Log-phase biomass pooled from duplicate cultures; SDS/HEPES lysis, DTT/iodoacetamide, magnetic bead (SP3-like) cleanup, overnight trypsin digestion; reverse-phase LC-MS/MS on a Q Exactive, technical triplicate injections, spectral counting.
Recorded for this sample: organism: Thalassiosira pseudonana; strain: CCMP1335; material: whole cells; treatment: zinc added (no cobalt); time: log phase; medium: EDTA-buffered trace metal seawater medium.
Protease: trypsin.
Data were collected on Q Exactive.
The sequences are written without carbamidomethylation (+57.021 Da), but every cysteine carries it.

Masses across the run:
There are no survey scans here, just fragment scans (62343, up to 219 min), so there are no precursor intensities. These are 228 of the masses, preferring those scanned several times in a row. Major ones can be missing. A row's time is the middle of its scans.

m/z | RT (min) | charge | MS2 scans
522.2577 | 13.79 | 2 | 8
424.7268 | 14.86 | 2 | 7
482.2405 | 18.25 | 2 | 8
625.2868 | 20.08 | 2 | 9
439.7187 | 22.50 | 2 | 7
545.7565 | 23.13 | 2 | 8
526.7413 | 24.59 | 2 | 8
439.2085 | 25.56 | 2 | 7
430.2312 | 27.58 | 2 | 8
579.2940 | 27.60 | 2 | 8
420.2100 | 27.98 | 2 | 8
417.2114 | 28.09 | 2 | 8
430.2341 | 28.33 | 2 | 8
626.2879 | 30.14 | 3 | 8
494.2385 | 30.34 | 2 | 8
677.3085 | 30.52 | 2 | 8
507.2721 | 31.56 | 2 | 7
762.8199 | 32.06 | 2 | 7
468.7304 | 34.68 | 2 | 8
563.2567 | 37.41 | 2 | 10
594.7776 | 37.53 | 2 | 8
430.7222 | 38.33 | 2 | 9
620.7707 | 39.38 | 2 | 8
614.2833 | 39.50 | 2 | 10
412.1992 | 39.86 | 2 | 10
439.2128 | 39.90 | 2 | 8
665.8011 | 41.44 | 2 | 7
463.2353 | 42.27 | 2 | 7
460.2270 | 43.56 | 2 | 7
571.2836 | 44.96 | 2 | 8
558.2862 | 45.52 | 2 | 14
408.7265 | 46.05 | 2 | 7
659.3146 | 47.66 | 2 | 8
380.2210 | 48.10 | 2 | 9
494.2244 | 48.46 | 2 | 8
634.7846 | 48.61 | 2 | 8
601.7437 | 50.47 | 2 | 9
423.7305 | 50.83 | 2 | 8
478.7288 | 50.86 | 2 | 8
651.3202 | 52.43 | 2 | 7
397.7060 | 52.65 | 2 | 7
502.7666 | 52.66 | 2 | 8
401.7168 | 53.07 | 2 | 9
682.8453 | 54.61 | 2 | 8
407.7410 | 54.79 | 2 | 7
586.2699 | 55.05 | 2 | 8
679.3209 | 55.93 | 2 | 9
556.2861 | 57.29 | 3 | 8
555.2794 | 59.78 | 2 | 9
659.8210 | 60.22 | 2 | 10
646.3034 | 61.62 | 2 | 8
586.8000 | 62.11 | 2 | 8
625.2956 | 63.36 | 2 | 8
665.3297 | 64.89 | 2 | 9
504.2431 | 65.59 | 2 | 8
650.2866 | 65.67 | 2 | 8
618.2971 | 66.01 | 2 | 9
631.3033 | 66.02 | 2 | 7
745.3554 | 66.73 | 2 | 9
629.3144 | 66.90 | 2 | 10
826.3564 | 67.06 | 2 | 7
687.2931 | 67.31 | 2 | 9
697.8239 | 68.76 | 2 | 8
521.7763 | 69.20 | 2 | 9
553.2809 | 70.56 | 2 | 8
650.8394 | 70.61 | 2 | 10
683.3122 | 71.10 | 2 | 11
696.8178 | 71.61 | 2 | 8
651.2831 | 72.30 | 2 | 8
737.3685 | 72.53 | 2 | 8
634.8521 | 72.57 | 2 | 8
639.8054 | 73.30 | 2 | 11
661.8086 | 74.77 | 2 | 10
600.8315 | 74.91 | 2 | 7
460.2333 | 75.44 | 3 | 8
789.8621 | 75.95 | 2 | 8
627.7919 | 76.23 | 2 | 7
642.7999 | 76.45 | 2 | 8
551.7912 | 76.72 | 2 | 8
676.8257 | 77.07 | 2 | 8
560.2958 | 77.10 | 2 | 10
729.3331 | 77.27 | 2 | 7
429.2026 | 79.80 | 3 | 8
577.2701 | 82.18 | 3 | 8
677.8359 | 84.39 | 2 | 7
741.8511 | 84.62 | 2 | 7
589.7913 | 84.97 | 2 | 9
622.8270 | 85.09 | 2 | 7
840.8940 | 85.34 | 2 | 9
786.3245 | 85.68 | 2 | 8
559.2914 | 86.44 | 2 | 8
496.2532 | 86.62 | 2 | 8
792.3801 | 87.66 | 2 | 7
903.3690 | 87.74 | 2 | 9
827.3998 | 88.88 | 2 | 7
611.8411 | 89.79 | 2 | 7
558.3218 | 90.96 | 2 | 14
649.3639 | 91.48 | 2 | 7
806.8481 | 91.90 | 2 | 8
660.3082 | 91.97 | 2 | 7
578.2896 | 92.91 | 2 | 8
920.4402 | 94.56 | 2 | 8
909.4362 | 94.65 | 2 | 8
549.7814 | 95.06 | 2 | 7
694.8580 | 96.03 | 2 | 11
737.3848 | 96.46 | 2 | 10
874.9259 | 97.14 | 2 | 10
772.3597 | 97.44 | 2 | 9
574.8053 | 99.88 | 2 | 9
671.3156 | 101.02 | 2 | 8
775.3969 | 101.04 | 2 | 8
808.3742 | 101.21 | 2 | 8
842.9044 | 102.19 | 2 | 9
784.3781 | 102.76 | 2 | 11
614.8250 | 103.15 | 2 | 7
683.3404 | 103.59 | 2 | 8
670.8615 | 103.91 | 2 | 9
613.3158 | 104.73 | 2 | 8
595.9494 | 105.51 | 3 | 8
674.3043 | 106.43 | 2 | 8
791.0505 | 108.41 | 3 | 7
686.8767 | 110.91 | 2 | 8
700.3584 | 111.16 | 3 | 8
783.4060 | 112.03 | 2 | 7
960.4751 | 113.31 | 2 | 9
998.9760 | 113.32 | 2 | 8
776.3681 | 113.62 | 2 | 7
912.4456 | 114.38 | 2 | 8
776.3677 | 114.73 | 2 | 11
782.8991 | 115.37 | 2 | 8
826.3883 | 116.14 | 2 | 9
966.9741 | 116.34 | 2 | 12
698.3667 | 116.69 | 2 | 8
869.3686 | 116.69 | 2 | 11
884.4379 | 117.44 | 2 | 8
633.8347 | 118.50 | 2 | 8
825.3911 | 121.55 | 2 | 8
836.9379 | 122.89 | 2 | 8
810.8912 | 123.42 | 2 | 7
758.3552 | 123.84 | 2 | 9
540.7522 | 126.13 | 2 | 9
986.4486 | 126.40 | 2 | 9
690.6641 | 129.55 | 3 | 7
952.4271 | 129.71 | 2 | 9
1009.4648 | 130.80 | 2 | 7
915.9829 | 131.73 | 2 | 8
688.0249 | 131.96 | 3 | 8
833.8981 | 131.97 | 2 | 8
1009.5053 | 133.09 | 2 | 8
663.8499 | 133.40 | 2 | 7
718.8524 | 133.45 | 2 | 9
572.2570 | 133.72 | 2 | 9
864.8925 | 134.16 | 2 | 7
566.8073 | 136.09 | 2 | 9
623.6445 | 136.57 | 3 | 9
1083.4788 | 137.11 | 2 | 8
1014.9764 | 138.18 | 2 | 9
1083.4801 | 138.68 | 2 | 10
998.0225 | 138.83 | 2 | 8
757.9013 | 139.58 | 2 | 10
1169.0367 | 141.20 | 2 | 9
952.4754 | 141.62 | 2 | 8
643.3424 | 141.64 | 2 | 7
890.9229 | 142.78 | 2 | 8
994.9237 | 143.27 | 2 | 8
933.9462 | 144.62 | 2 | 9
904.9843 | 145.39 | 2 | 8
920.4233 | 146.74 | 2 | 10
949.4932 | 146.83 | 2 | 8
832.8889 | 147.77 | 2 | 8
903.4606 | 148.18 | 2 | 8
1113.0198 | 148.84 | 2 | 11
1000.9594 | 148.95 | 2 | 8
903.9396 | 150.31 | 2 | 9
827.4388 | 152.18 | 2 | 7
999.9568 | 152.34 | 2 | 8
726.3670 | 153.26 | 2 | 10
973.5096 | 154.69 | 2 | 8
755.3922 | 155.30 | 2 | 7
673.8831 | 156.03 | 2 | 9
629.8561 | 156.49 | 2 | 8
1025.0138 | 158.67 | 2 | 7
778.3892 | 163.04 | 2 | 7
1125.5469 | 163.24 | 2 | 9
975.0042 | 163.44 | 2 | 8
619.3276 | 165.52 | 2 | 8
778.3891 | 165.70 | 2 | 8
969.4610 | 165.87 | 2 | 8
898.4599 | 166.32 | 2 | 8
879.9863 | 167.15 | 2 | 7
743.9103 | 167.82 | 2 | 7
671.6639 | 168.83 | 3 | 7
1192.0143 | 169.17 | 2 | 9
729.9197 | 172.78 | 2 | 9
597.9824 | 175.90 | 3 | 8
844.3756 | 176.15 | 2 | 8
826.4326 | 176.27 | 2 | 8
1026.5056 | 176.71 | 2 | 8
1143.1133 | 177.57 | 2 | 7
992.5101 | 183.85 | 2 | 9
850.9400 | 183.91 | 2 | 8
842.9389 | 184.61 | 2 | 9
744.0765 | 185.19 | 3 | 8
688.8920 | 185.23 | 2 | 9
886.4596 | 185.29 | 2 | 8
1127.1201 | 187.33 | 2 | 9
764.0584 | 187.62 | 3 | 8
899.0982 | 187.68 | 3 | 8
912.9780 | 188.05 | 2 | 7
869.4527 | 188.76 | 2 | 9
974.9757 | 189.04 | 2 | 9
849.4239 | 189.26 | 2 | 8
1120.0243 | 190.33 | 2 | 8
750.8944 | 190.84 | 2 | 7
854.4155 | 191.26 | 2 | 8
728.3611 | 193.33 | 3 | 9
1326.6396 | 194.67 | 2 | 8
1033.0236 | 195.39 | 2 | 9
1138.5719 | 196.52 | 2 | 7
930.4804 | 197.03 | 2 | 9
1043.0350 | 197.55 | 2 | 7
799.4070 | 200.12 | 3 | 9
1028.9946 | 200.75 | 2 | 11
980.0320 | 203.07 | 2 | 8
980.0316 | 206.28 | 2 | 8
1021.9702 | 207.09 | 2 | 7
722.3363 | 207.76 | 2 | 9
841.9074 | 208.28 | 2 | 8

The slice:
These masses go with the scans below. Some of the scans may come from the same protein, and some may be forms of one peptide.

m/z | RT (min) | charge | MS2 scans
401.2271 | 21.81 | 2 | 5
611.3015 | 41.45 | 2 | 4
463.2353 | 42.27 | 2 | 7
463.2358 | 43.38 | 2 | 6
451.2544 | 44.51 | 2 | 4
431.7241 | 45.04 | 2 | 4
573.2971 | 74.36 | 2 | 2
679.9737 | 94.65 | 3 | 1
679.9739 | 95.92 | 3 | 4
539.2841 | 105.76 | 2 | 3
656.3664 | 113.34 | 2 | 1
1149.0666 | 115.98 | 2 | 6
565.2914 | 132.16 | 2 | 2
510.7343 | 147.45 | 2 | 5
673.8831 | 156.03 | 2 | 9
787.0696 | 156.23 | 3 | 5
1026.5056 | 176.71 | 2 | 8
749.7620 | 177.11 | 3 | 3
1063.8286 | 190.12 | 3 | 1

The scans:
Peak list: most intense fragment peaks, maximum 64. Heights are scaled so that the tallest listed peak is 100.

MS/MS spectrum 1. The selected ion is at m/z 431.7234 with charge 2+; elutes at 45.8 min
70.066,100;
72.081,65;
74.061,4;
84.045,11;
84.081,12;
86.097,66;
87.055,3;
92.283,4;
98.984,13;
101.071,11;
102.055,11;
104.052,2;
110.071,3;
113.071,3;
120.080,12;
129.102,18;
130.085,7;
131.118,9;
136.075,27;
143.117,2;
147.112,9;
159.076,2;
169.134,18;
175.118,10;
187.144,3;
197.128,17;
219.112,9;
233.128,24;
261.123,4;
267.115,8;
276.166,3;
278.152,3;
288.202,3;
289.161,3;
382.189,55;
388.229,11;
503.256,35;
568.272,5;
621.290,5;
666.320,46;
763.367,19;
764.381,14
Interpretation: VPYDVNR
Certainty: very strong
Lower-ranked matches: -
Protein: Cytochrome f (petA, A0T0R9, Thalassiosira pseudonana)
Peak assignments: 70.066 Imm-P | 72.081 Imm-V | 87.055 Imm-N | 136.075 Imm-Y | 169.134 a2 | 175.118 y1 | 197.128 b2 | 233.128 internal-PY-CO | 261.123 internal-PY | 289.161 y2 | 382.189 y6++ | 388.229 y3 | 503.256 y4 | 666.320 y5 | 763.367 y6

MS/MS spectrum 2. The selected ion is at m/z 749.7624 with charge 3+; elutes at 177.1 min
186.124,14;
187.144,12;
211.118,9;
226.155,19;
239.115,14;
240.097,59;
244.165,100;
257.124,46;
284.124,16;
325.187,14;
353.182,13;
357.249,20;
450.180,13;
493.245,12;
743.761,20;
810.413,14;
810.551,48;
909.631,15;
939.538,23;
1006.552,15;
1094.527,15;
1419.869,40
Interpretation: QQISADGKPADLNVGGILILPK
Certainty: strong
Lower-ranked matches: -
Protein: Cytochrome f (petA, A0T0R9, Thalassiosira pseudonana)
Peak assignments: 186.124 internal-GK | 226.155 y2-H2O | 239.115 b2-H2O | 240.097 b2-NH3 | 244.165 y2 | 257.124 b2 | 284.124 internal-PAD | 353.182 b3-NH3 | 357.249 y3 | 743.761 precursor-H2O+++ | 810.413 b8-H2O | 810.551 y8 | 939.538 y19++ | 1419.869 y14

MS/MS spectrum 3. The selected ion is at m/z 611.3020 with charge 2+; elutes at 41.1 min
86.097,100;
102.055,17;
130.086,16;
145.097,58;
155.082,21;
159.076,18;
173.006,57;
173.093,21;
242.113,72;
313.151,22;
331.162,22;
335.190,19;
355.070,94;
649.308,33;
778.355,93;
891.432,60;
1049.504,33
Interpretation: ATSAIENAETSK
Certainty: strong
Lower-ranked matches: -
Protein: ATP synthase epsilon chain, chloroplastic (atpE, A0T0R7, Thalassiosira pseudonana)
Peak assignments: 86.097 Imm-L/I | 102.055 Imm-E | 130.086 y1-NH3 | 145.097 a2 | 155.082 b2-H2O | 159.076 internal-SA | 173.093 b2 | 242.113 b3-H2O | 313.151 b4-H2O | 331.162 b4 | 335.190 y3 | 649.308 y6 | 778.355 y7 | 891.432 y8 | 1049.504 y10

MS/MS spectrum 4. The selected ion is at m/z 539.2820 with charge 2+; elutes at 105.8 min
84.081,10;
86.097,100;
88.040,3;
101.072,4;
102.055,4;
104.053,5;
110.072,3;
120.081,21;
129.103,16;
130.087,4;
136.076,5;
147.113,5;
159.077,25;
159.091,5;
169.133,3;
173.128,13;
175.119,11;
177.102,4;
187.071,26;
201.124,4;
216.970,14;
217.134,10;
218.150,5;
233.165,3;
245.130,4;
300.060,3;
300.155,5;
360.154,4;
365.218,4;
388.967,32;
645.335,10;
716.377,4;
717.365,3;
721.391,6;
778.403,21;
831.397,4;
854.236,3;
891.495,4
Interpretation: DALGNEIFAK
Certainty: very strong
Lower-ranked matches: -
Protein: plastoquinol--plastocyanin reductase (THAPSDRAFT_270229, B8BVG6, Thalassiosira pseudonana)
Peak assignments: 84.081 Imm-K-NH3 | 86.097 Imm-L/I | 88.040 a1 | 102.055 Imm-E | 120.081 Imm-F | 129.103 y1-H2O | 130.087 y1-NH3 | 147.113 y1 | 159.077 a2 | 187.071 b2 | 201.124 y2-NH3 | 218.150 y2 | 300.155 b3 | 365.218 y3 | 721.391 y6 | 778.403 y7 | 891.495 y8

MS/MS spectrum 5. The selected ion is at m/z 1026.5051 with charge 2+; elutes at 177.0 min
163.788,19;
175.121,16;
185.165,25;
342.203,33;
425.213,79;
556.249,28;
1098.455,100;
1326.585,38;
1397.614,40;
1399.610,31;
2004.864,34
Interpretation: VIELSLADLNNNEAMSYR
Certainty: strong
Lower-ranked matches: -
Protein: Small ribosomal subunit protein eS1 (RS3A, B8CET5, Thalassiosira pseudonana)
Peak assignments: 175.121 y1 | 185.165 a2 | 342.203 b3 | 425.213 y3 | 556.249 y4 | 1098.455 y9 | 1326.585 y11 | 1397.614 y12

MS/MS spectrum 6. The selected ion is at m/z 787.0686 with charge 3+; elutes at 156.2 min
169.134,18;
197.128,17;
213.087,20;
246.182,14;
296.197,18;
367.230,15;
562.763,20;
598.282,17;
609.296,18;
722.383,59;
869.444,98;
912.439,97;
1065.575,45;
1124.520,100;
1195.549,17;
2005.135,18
Interpretation: THQELIFPVVAPDPENNPDVK
Certainty: strong
Lower-ranked matches: -
Protein: Cytochrome f (petA, A0T0R9, Thalassiosira pseudonana)
Peak assignments: 169.134 internal-PV-CO | 197.128 internal-PV | 213.087 internal-PD | 246.182 y2 | 296.197 internal-PVV | 367.230 internal-PVVA | 562.763 y10++ | 598.282 y11++ | 609.296 b5 | 722.383 b6 | 869.444 b7 | 912.439 y8 | 1065.575 b9 | 1124.520 y10 | 1195.549 y11

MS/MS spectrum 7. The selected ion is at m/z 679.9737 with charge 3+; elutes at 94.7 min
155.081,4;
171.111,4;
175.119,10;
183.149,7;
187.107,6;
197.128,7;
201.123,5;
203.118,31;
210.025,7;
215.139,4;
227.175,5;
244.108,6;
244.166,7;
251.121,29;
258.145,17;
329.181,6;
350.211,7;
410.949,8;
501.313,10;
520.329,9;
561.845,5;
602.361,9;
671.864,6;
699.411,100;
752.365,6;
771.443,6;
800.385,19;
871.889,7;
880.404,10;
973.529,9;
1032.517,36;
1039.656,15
Interpretation: FMCPCHGSQYAPTGAVVR
Certainty: strong
Lower-ranked matches: -
Protein: plastoquinol--plastocyanin reductase (THAPSDRAFT_270229, B8BVG6, Thalassiosira pseudonana)
Peak assignments: 171.111 internal-AV | 175.119 y1 | 251.121 a2 | 329.181 internal-TGAV | 350.211 y7++ | 501.313 y5 | 602.361 y6 | 699.411 y7 | 800.385 y15++ | 871.889 y16-NH3++ | 880.404 y16++

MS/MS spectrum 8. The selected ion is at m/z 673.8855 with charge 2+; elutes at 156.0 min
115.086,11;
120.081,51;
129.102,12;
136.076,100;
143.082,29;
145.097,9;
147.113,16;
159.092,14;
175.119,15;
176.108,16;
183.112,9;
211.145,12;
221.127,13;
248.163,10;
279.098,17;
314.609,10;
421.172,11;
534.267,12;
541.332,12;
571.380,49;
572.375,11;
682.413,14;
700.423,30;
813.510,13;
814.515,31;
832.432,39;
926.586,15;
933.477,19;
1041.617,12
Interpretation: AAYDLIEPIITK
Certainty: strong
Lower-ranked matches: -
Protein: 6-phosphogluconate dehydrogenase, decarboxylating (PGD1, B8BZH6, Thalassiosira pseudonana)
Peak assignments: 115.086 a2 | 129.102 y1-H2O | 136.076 Imm-Y | 143.082 b2 | 147.113 y1 | 211.145 internal-PI | 248.163 y2 | 279.098 internal-YD | 421.172 b4 | 571.380 y5 | 682.413 y6-H2O | 700.423 y6 | 813.510 y7 | 926.586 y8 | 1041.617 y9

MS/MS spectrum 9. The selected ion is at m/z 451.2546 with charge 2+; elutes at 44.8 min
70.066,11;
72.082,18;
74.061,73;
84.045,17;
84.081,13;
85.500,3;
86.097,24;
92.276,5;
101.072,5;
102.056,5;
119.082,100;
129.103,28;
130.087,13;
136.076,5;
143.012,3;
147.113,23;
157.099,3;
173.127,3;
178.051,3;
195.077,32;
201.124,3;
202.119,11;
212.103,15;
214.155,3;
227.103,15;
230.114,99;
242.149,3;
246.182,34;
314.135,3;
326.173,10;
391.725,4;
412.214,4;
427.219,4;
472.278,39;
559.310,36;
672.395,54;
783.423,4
Interpretation: TQISPEVK
Certainty: very strong
Lower-ranked matches: -
Protein: Cytochrome f (petA, A0T0R9, Thalassiosira pseudonana)
Peak assignments: 70.066 Imm-P | 72.082 Imm-V | 74.061 a1 | 84.045 Imm-E-H2O | 84.081 Imm-K-NH3 | 86.097 Imm-L/I | 101.072 Imm-Q | 102.056 Imm-E | 129.103 y1-H2O | 130.087 y1-NH3 | 147.113 y1 | 201.124 internal-IS | 202.119 a2 | 212.103 b2-H2O | 214.155 internal-QI-CO | 227.103 internal-PE | 230.114 b2 | 242.149 internal-QI | 246.182 y2 | 314.135 internal-SPE | 326.173 b3-NH3 | 391.725 y7-H2O++ | 427.219 internal-ISPE | 472.278 y4 | 559.310 y5 | 672.395 y6 | 783.423 y7-NH3

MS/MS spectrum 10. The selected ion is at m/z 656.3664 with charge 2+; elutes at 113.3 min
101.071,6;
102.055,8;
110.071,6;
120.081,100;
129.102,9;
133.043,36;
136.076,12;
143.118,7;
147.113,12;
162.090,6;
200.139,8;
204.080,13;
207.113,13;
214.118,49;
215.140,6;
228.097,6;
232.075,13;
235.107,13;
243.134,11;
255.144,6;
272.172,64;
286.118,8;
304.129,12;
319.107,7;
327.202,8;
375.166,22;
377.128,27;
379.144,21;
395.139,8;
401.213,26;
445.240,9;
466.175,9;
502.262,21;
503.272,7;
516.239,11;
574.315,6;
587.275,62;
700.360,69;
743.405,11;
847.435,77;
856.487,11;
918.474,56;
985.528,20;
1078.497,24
Interpretation: VNIELLQGPNSK
Certainty: very strong
Lower-ranked matches: -
Protein: Uncharacterized protein (THAPSDRAFT_3883, B8BW83, Thalassiosira pseudonana)
Peak assignments: 101.071 Imm-Q | 102.055 Imm-E | 129.102 y1-H2O | 147.113 y1 | 214.118 b2 | 327.202 b3 | 445.240 y4 | 502.262 y5 | 743.405 y7 | 856.487 y8 | 985.528 y9
Probably mixed in: FSCAFIADEPR, charge 2, m/z 656.80; its peaks: 235.107 b2 | 272.172 y2 | 395.139 b3 | 401.213 y3 | 466.175 b4 | 516.239 y4 | 587.275 y5 | 700.360 y6 | 847.435 y7 | 1078.497 y9

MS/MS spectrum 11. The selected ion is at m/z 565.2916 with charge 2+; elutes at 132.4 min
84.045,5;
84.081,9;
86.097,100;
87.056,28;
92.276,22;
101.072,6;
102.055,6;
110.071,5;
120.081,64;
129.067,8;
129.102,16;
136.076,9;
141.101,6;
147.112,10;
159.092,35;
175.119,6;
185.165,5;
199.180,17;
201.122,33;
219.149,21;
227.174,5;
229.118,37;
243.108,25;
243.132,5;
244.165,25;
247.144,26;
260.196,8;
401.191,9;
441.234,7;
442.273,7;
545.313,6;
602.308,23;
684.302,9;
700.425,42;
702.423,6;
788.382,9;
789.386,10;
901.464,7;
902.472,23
Interpretation: VELWCGPIR
Certainty: very strong
Lower-ranked matches: -
Protein: Uncharacterized protein (THAPSDRAFT_3883, B8BW83, Thalassiosira pseudonana)
Peak assignments: 84.045 Imm-E-H2O | 86.097 Imm-L/I | 102.055 Imm-E | 159.092 Imm-W | 175.119 y1 | 201.122 a2 | 229.118 b2 | 442.273 y4 | 602.308 y5 | 788.382 y6 | 901.464 y7

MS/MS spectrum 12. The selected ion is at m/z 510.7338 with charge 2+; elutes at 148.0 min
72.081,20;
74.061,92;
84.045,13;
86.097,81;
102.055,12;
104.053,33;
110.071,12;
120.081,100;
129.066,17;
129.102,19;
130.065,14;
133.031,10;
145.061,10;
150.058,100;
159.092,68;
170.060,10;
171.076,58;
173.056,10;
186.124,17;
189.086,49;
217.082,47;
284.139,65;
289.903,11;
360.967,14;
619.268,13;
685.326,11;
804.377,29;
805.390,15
Interpretation: TDGKPWWM
Certainty: very strong
Lower-ranked matches: -
Protein: plastoquinol--plastocyanin reductase (THAPSDRAFT_270229, B8BVG6, Thalassiosira pseudonana)
Peak assignments: 74.061 a1 | 104.053 Imm-M | 145.061 internal-DG-CO | 150.058 y1 | 159.092 Imm-W | 173.056 internal-DG | 186.124 internal-GK | 189.086 a2 | 217.082 b2 | 284.139 internal-PW | 619.268 y4 | 685.326 b6 | 804.377 y6

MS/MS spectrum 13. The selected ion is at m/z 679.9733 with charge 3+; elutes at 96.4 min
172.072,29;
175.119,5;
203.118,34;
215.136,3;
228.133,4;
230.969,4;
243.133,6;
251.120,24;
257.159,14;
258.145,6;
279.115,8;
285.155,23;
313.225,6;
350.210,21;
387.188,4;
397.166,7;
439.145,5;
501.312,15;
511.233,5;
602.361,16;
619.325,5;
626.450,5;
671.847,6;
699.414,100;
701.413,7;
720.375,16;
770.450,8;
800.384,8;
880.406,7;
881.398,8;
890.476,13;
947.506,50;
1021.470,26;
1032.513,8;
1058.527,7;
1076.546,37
Same precursor as scan 7, but 2 min later. Recurring here: that scan's y1, y5, y6, y7, y7++, y15++ and y16++.
Interpretation: FMCPCHGSQYAPTGAVVR
Certainty: strong
Lower-ranked matches: -
Protein: plastoquinol--plastocyanin reductase (THAPSDRAFT_270229, B8BVG6, Thalassiosira pseudonana)
Peak assignments: 175.119 y1 | 228.133 internal-GAV | 251.120 a2 | 257.159 y2-NH3 | 279.115 b2 | 350.210 y7++ | 439.145 b3 | 501.312 y5 | 602.361 y6 | 671.847 y13++ | 699.414 y7 | 770.450 y8 | 800.384 y15++ | 880.406 y16++

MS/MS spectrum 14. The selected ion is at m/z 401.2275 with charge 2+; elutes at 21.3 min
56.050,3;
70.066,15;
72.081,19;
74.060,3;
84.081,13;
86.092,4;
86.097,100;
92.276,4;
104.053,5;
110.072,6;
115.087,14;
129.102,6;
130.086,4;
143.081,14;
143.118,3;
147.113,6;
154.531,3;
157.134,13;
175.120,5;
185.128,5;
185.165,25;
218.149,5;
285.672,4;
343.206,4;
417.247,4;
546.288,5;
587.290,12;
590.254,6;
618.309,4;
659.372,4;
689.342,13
Interpretation: AALEAQAK
Certainty: strong
Lower-ranked matches: -
Protein: Uncharacterized protein (THAPSDRAFT_10647, B8CE49, Thalassiosira pseudonana)
Peak assignments: 84.081 Imm-K-NH3 | 86.097 Imm-L/I | 115.087 a2 | 129.102 y1-H2O | 130.086 y1-NH3 | 143.081 b2 | 147.113 y1 | 157.134 internal-AL-CO | 185.128 internal-AL | 218.149 y2 | 417.247 y4 | 546.288 y5 | 659.372 y6

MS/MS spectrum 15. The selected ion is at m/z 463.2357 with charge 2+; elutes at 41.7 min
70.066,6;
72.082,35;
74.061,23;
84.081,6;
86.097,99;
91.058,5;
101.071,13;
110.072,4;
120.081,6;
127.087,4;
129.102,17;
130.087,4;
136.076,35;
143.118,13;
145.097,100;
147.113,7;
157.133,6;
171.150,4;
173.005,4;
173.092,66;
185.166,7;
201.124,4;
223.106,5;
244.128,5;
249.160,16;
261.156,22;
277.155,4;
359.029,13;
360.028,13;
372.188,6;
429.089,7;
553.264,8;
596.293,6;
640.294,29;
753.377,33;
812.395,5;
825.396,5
Interpretation: TALSYENK
Certainty: very strong
Lower-ranked matches: -
Protein: Dual function enzyme: UDP-glucose 4-epimerase (GALE3, B8C6W7, Thalassiosira pseudonana)
Peak assignments: 74.061 a1 | 84.081 Imm-K-NH3 | 86.097 Imm-L/I | 129.102 y1-H2O | 130.087 y1-NH3 | 136.076 Imm-Y | 145.097 a2 | 147.113 y1 | 173.092 b2 | 201.124 internal-LS | 244.128 y2-NH3 | 261.156 y2 | 372.188 y3-H2O | 553.264 y4 | 640.294 y5 | 753.377 y6

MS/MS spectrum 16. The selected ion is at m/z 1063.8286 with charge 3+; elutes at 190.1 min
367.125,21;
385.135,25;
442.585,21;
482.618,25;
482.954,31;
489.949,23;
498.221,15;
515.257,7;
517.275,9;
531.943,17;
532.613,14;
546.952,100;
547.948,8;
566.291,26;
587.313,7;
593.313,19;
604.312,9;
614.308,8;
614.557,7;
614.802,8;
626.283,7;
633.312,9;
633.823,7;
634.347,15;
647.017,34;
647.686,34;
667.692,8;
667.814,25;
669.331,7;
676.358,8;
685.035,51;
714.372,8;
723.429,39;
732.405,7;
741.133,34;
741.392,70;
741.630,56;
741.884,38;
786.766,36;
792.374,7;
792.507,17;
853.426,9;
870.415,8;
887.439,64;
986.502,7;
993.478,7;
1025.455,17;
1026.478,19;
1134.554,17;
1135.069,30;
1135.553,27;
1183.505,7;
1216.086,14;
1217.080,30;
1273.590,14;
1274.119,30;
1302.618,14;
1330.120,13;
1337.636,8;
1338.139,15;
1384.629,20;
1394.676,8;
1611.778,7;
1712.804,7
Interpretation: EDGTLQDYGLNAVCTHLGCVVPWSAANNK
Certainty: strong
Lower-ranked matches: -
Protein: plastoquinol--plastocyanin reductase (THAPSDRAFT_270229, B8BVG6, Thalassiosira pseudonana)
Peak assignments: 385.135 b4-H2O | 498.221 b5-H2O | 517.275 y5 | 604.312 y6 | 614.308 y11-H2O++ | 614.802 y11-NH3++ | 626.283 b6-H2O | 870.415 y8-NH3 | 887.439 y8 | 986.502 y9 | 1134.554 y21++ | 1216.086 y22++ | 1273.590 y23++ | 1302.618 y12 | 1337.636 y24++ | 1338.139 y24++ M+1

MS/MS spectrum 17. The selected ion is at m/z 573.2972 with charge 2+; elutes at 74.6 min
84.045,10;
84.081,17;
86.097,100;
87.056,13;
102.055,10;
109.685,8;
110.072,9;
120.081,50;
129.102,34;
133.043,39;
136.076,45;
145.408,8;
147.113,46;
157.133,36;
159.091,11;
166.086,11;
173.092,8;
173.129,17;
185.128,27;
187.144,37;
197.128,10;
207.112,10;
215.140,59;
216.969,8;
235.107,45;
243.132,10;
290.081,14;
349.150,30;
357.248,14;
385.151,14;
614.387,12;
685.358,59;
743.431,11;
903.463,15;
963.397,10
Interpretation: EICEVGTPIK
Certainty: very strong
Lower-ranked matches: -
Protein: MIR domain-containing protein (THAPSDRAFT_30971, B8BQW2, Thalassiosira pseudonana)
Peak assignments: 84.045 Imm-E-H2O | 84.081 Imm-K-NH3 | 86.097 Imm-L/I | 102.055 a1 | 129.102 y1-H2O | 133.043 Imm-C(cam) | 147.113 y1 | 215.140 a2 | 243.132 b2 | 357.248 y3 | 385.151 b3-H2O | 614.387 y6 | 743.431 y7 | 903.463 y8

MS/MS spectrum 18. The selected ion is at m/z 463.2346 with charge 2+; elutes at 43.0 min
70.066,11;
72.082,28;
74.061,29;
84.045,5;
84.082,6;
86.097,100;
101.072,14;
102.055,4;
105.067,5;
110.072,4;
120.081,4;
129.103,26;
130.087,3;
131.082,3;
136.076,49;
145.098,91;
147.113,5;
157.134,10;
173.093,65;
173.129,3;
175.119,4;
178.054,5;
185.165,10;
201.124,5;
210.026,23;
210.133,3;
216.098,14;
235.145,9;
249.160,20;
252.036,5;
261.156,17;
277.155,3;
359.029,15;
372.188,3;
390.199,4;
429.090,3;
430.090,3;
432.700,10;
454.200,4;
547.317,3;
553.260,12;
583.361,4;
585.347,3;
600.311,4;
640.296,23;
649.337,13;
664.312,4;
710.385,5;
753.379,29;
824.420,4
The same precursor as scan 15. Shared peaks include that scan's b2, y1, y2, y4, y5 and y6.
Interpretation: TALSYENK
Certainty: very strong
Lower-ranked matches: -
Protein: Dual function enzyme: UDP-glucose 4-epimerase (GALE3, B8C6W7, Thalassiosira pseudonana)
Peak assignments: 74.061 a1 | 84.045 Imm-E-H2O | 84.082 Imm-K-NH3 | 86.097 Imm-L/I | 102.055 Imm-E | 129.103 y1-H2O | 130.087 y1-NH3 | 136.076 Imm-Y | 145.098 a2 | 147.113 y1 | 173.093 b2 | 173.129 internal-LS-CO | 201.124 internal-LS | 261.156 y2 | 372.188 y3-H2O | 390.199 y3 | 553.260 y4 | 640.296 y5 | 753.379 y6 | 824.420 y7

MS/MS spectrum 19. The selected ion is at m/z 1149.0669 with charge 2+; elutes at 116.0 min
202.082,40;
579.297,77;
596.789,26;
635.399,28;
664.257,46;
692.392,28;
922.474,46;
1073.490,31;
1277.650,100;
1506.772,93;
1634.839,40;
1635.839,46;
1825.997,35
Interpretation: SNINSFGATQGGQITEITTTEK
Certainty: strong
Lower-ranked matches: -
Protein: Cytochrome f (petA, A0T0R9, Thalassiosira pseudonana)
Peak assignments: 202.082 b2 | 579.297 y5 | 692.392 y6 | 922.474 y8 | 1277.650 y12 | 1506.772 y14 | 1634.839 y16 | 1635.839 y16 M+1

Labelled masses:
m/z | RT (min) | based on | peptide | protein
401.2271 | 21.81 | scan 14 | AALEAQAK | Uncharacterized protein (B8CE49)
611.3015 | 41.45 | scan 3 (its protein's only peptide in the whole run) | ATSAIENAETSK | atpE (rests on one peptide)
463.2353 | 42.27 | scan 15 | TALSYENK | GALE3
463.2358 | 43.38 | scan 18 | TALSYENK | GALE3
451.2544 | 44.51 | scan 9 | TQISPEVK | petA
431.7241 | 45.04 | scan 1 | VPYDVNR | petA
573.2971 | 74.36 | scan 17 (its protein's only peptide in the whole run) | EICEVGTPIK | MIR domain-containing protein (B8BQW2) (rests on one peptide)
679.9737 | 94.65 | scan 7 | FMCPCHGSQYAPTGAVVR | plastoquinol--plastocyanin reductase (B8BVG6)
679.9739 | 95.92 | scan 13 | FMCPCHGSQYAPTGAVVR | plastoquinol--plastocyanin reductase (B8BVG6)
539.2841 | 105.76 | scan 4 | DALGNEIFAK | plastoquinol--plastocyanin reductase (B8BVG6)
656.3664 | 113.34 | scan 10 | VNIELLQGPNSK | Uncharacterized protein (B8BW83)
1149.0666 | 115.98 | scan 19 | SNINSFGATQGGQITEITTTEK | petA
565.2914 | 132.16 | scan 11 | VELWCGPIR | Uncharacterized protein (B8BW83)
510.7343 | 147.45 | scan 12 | TDGKPWWM | plastoquinol--plastocyanin reductase (B8BVG6)
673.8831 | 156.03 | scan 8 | AAYDLIEPIITK | PGD1
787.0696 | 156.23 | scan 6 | THQELIFPVVAPDPENNPDVK | petA
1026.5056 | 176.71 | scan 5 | VIELSLADLNNNEAMSYR | RS3A
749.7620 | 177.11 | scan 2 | QQISADGKPADLNVGGILILPK | petA
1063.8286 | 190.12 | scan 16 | EDGTLQDYGLNAVCTHLGCVVPWSAANNK | plastoquinol--plastocyanin reductase (B8BVG6)

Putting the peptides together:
- Scans 1, 2, 6, 9 and 19: 5 peptides of Cytochrome f (petA, A0T0R9, Thalassiosira pseudonana). These scans cover residues 81-109, 117-124, 152-172 and 196-217 of its 314 residues.
- Scans 4, 7, 12, 13 and 16: 4 peptides of plastoquinol--plastocyanin reductase (THAPSDRAFT_270229, B8BVG6, Thalassiosira pseudonana). These scans cover residues 90-99, 127-173 and 205-212 of its 212 residues.
- Scans 10 and 11: 2 peptides of Uncharacterized protein (THAPSDRAFT_3883, B8BW83, Thalassiosira pseudonana). These scans cover residues 124-132 and 243-254 of its 367 residues.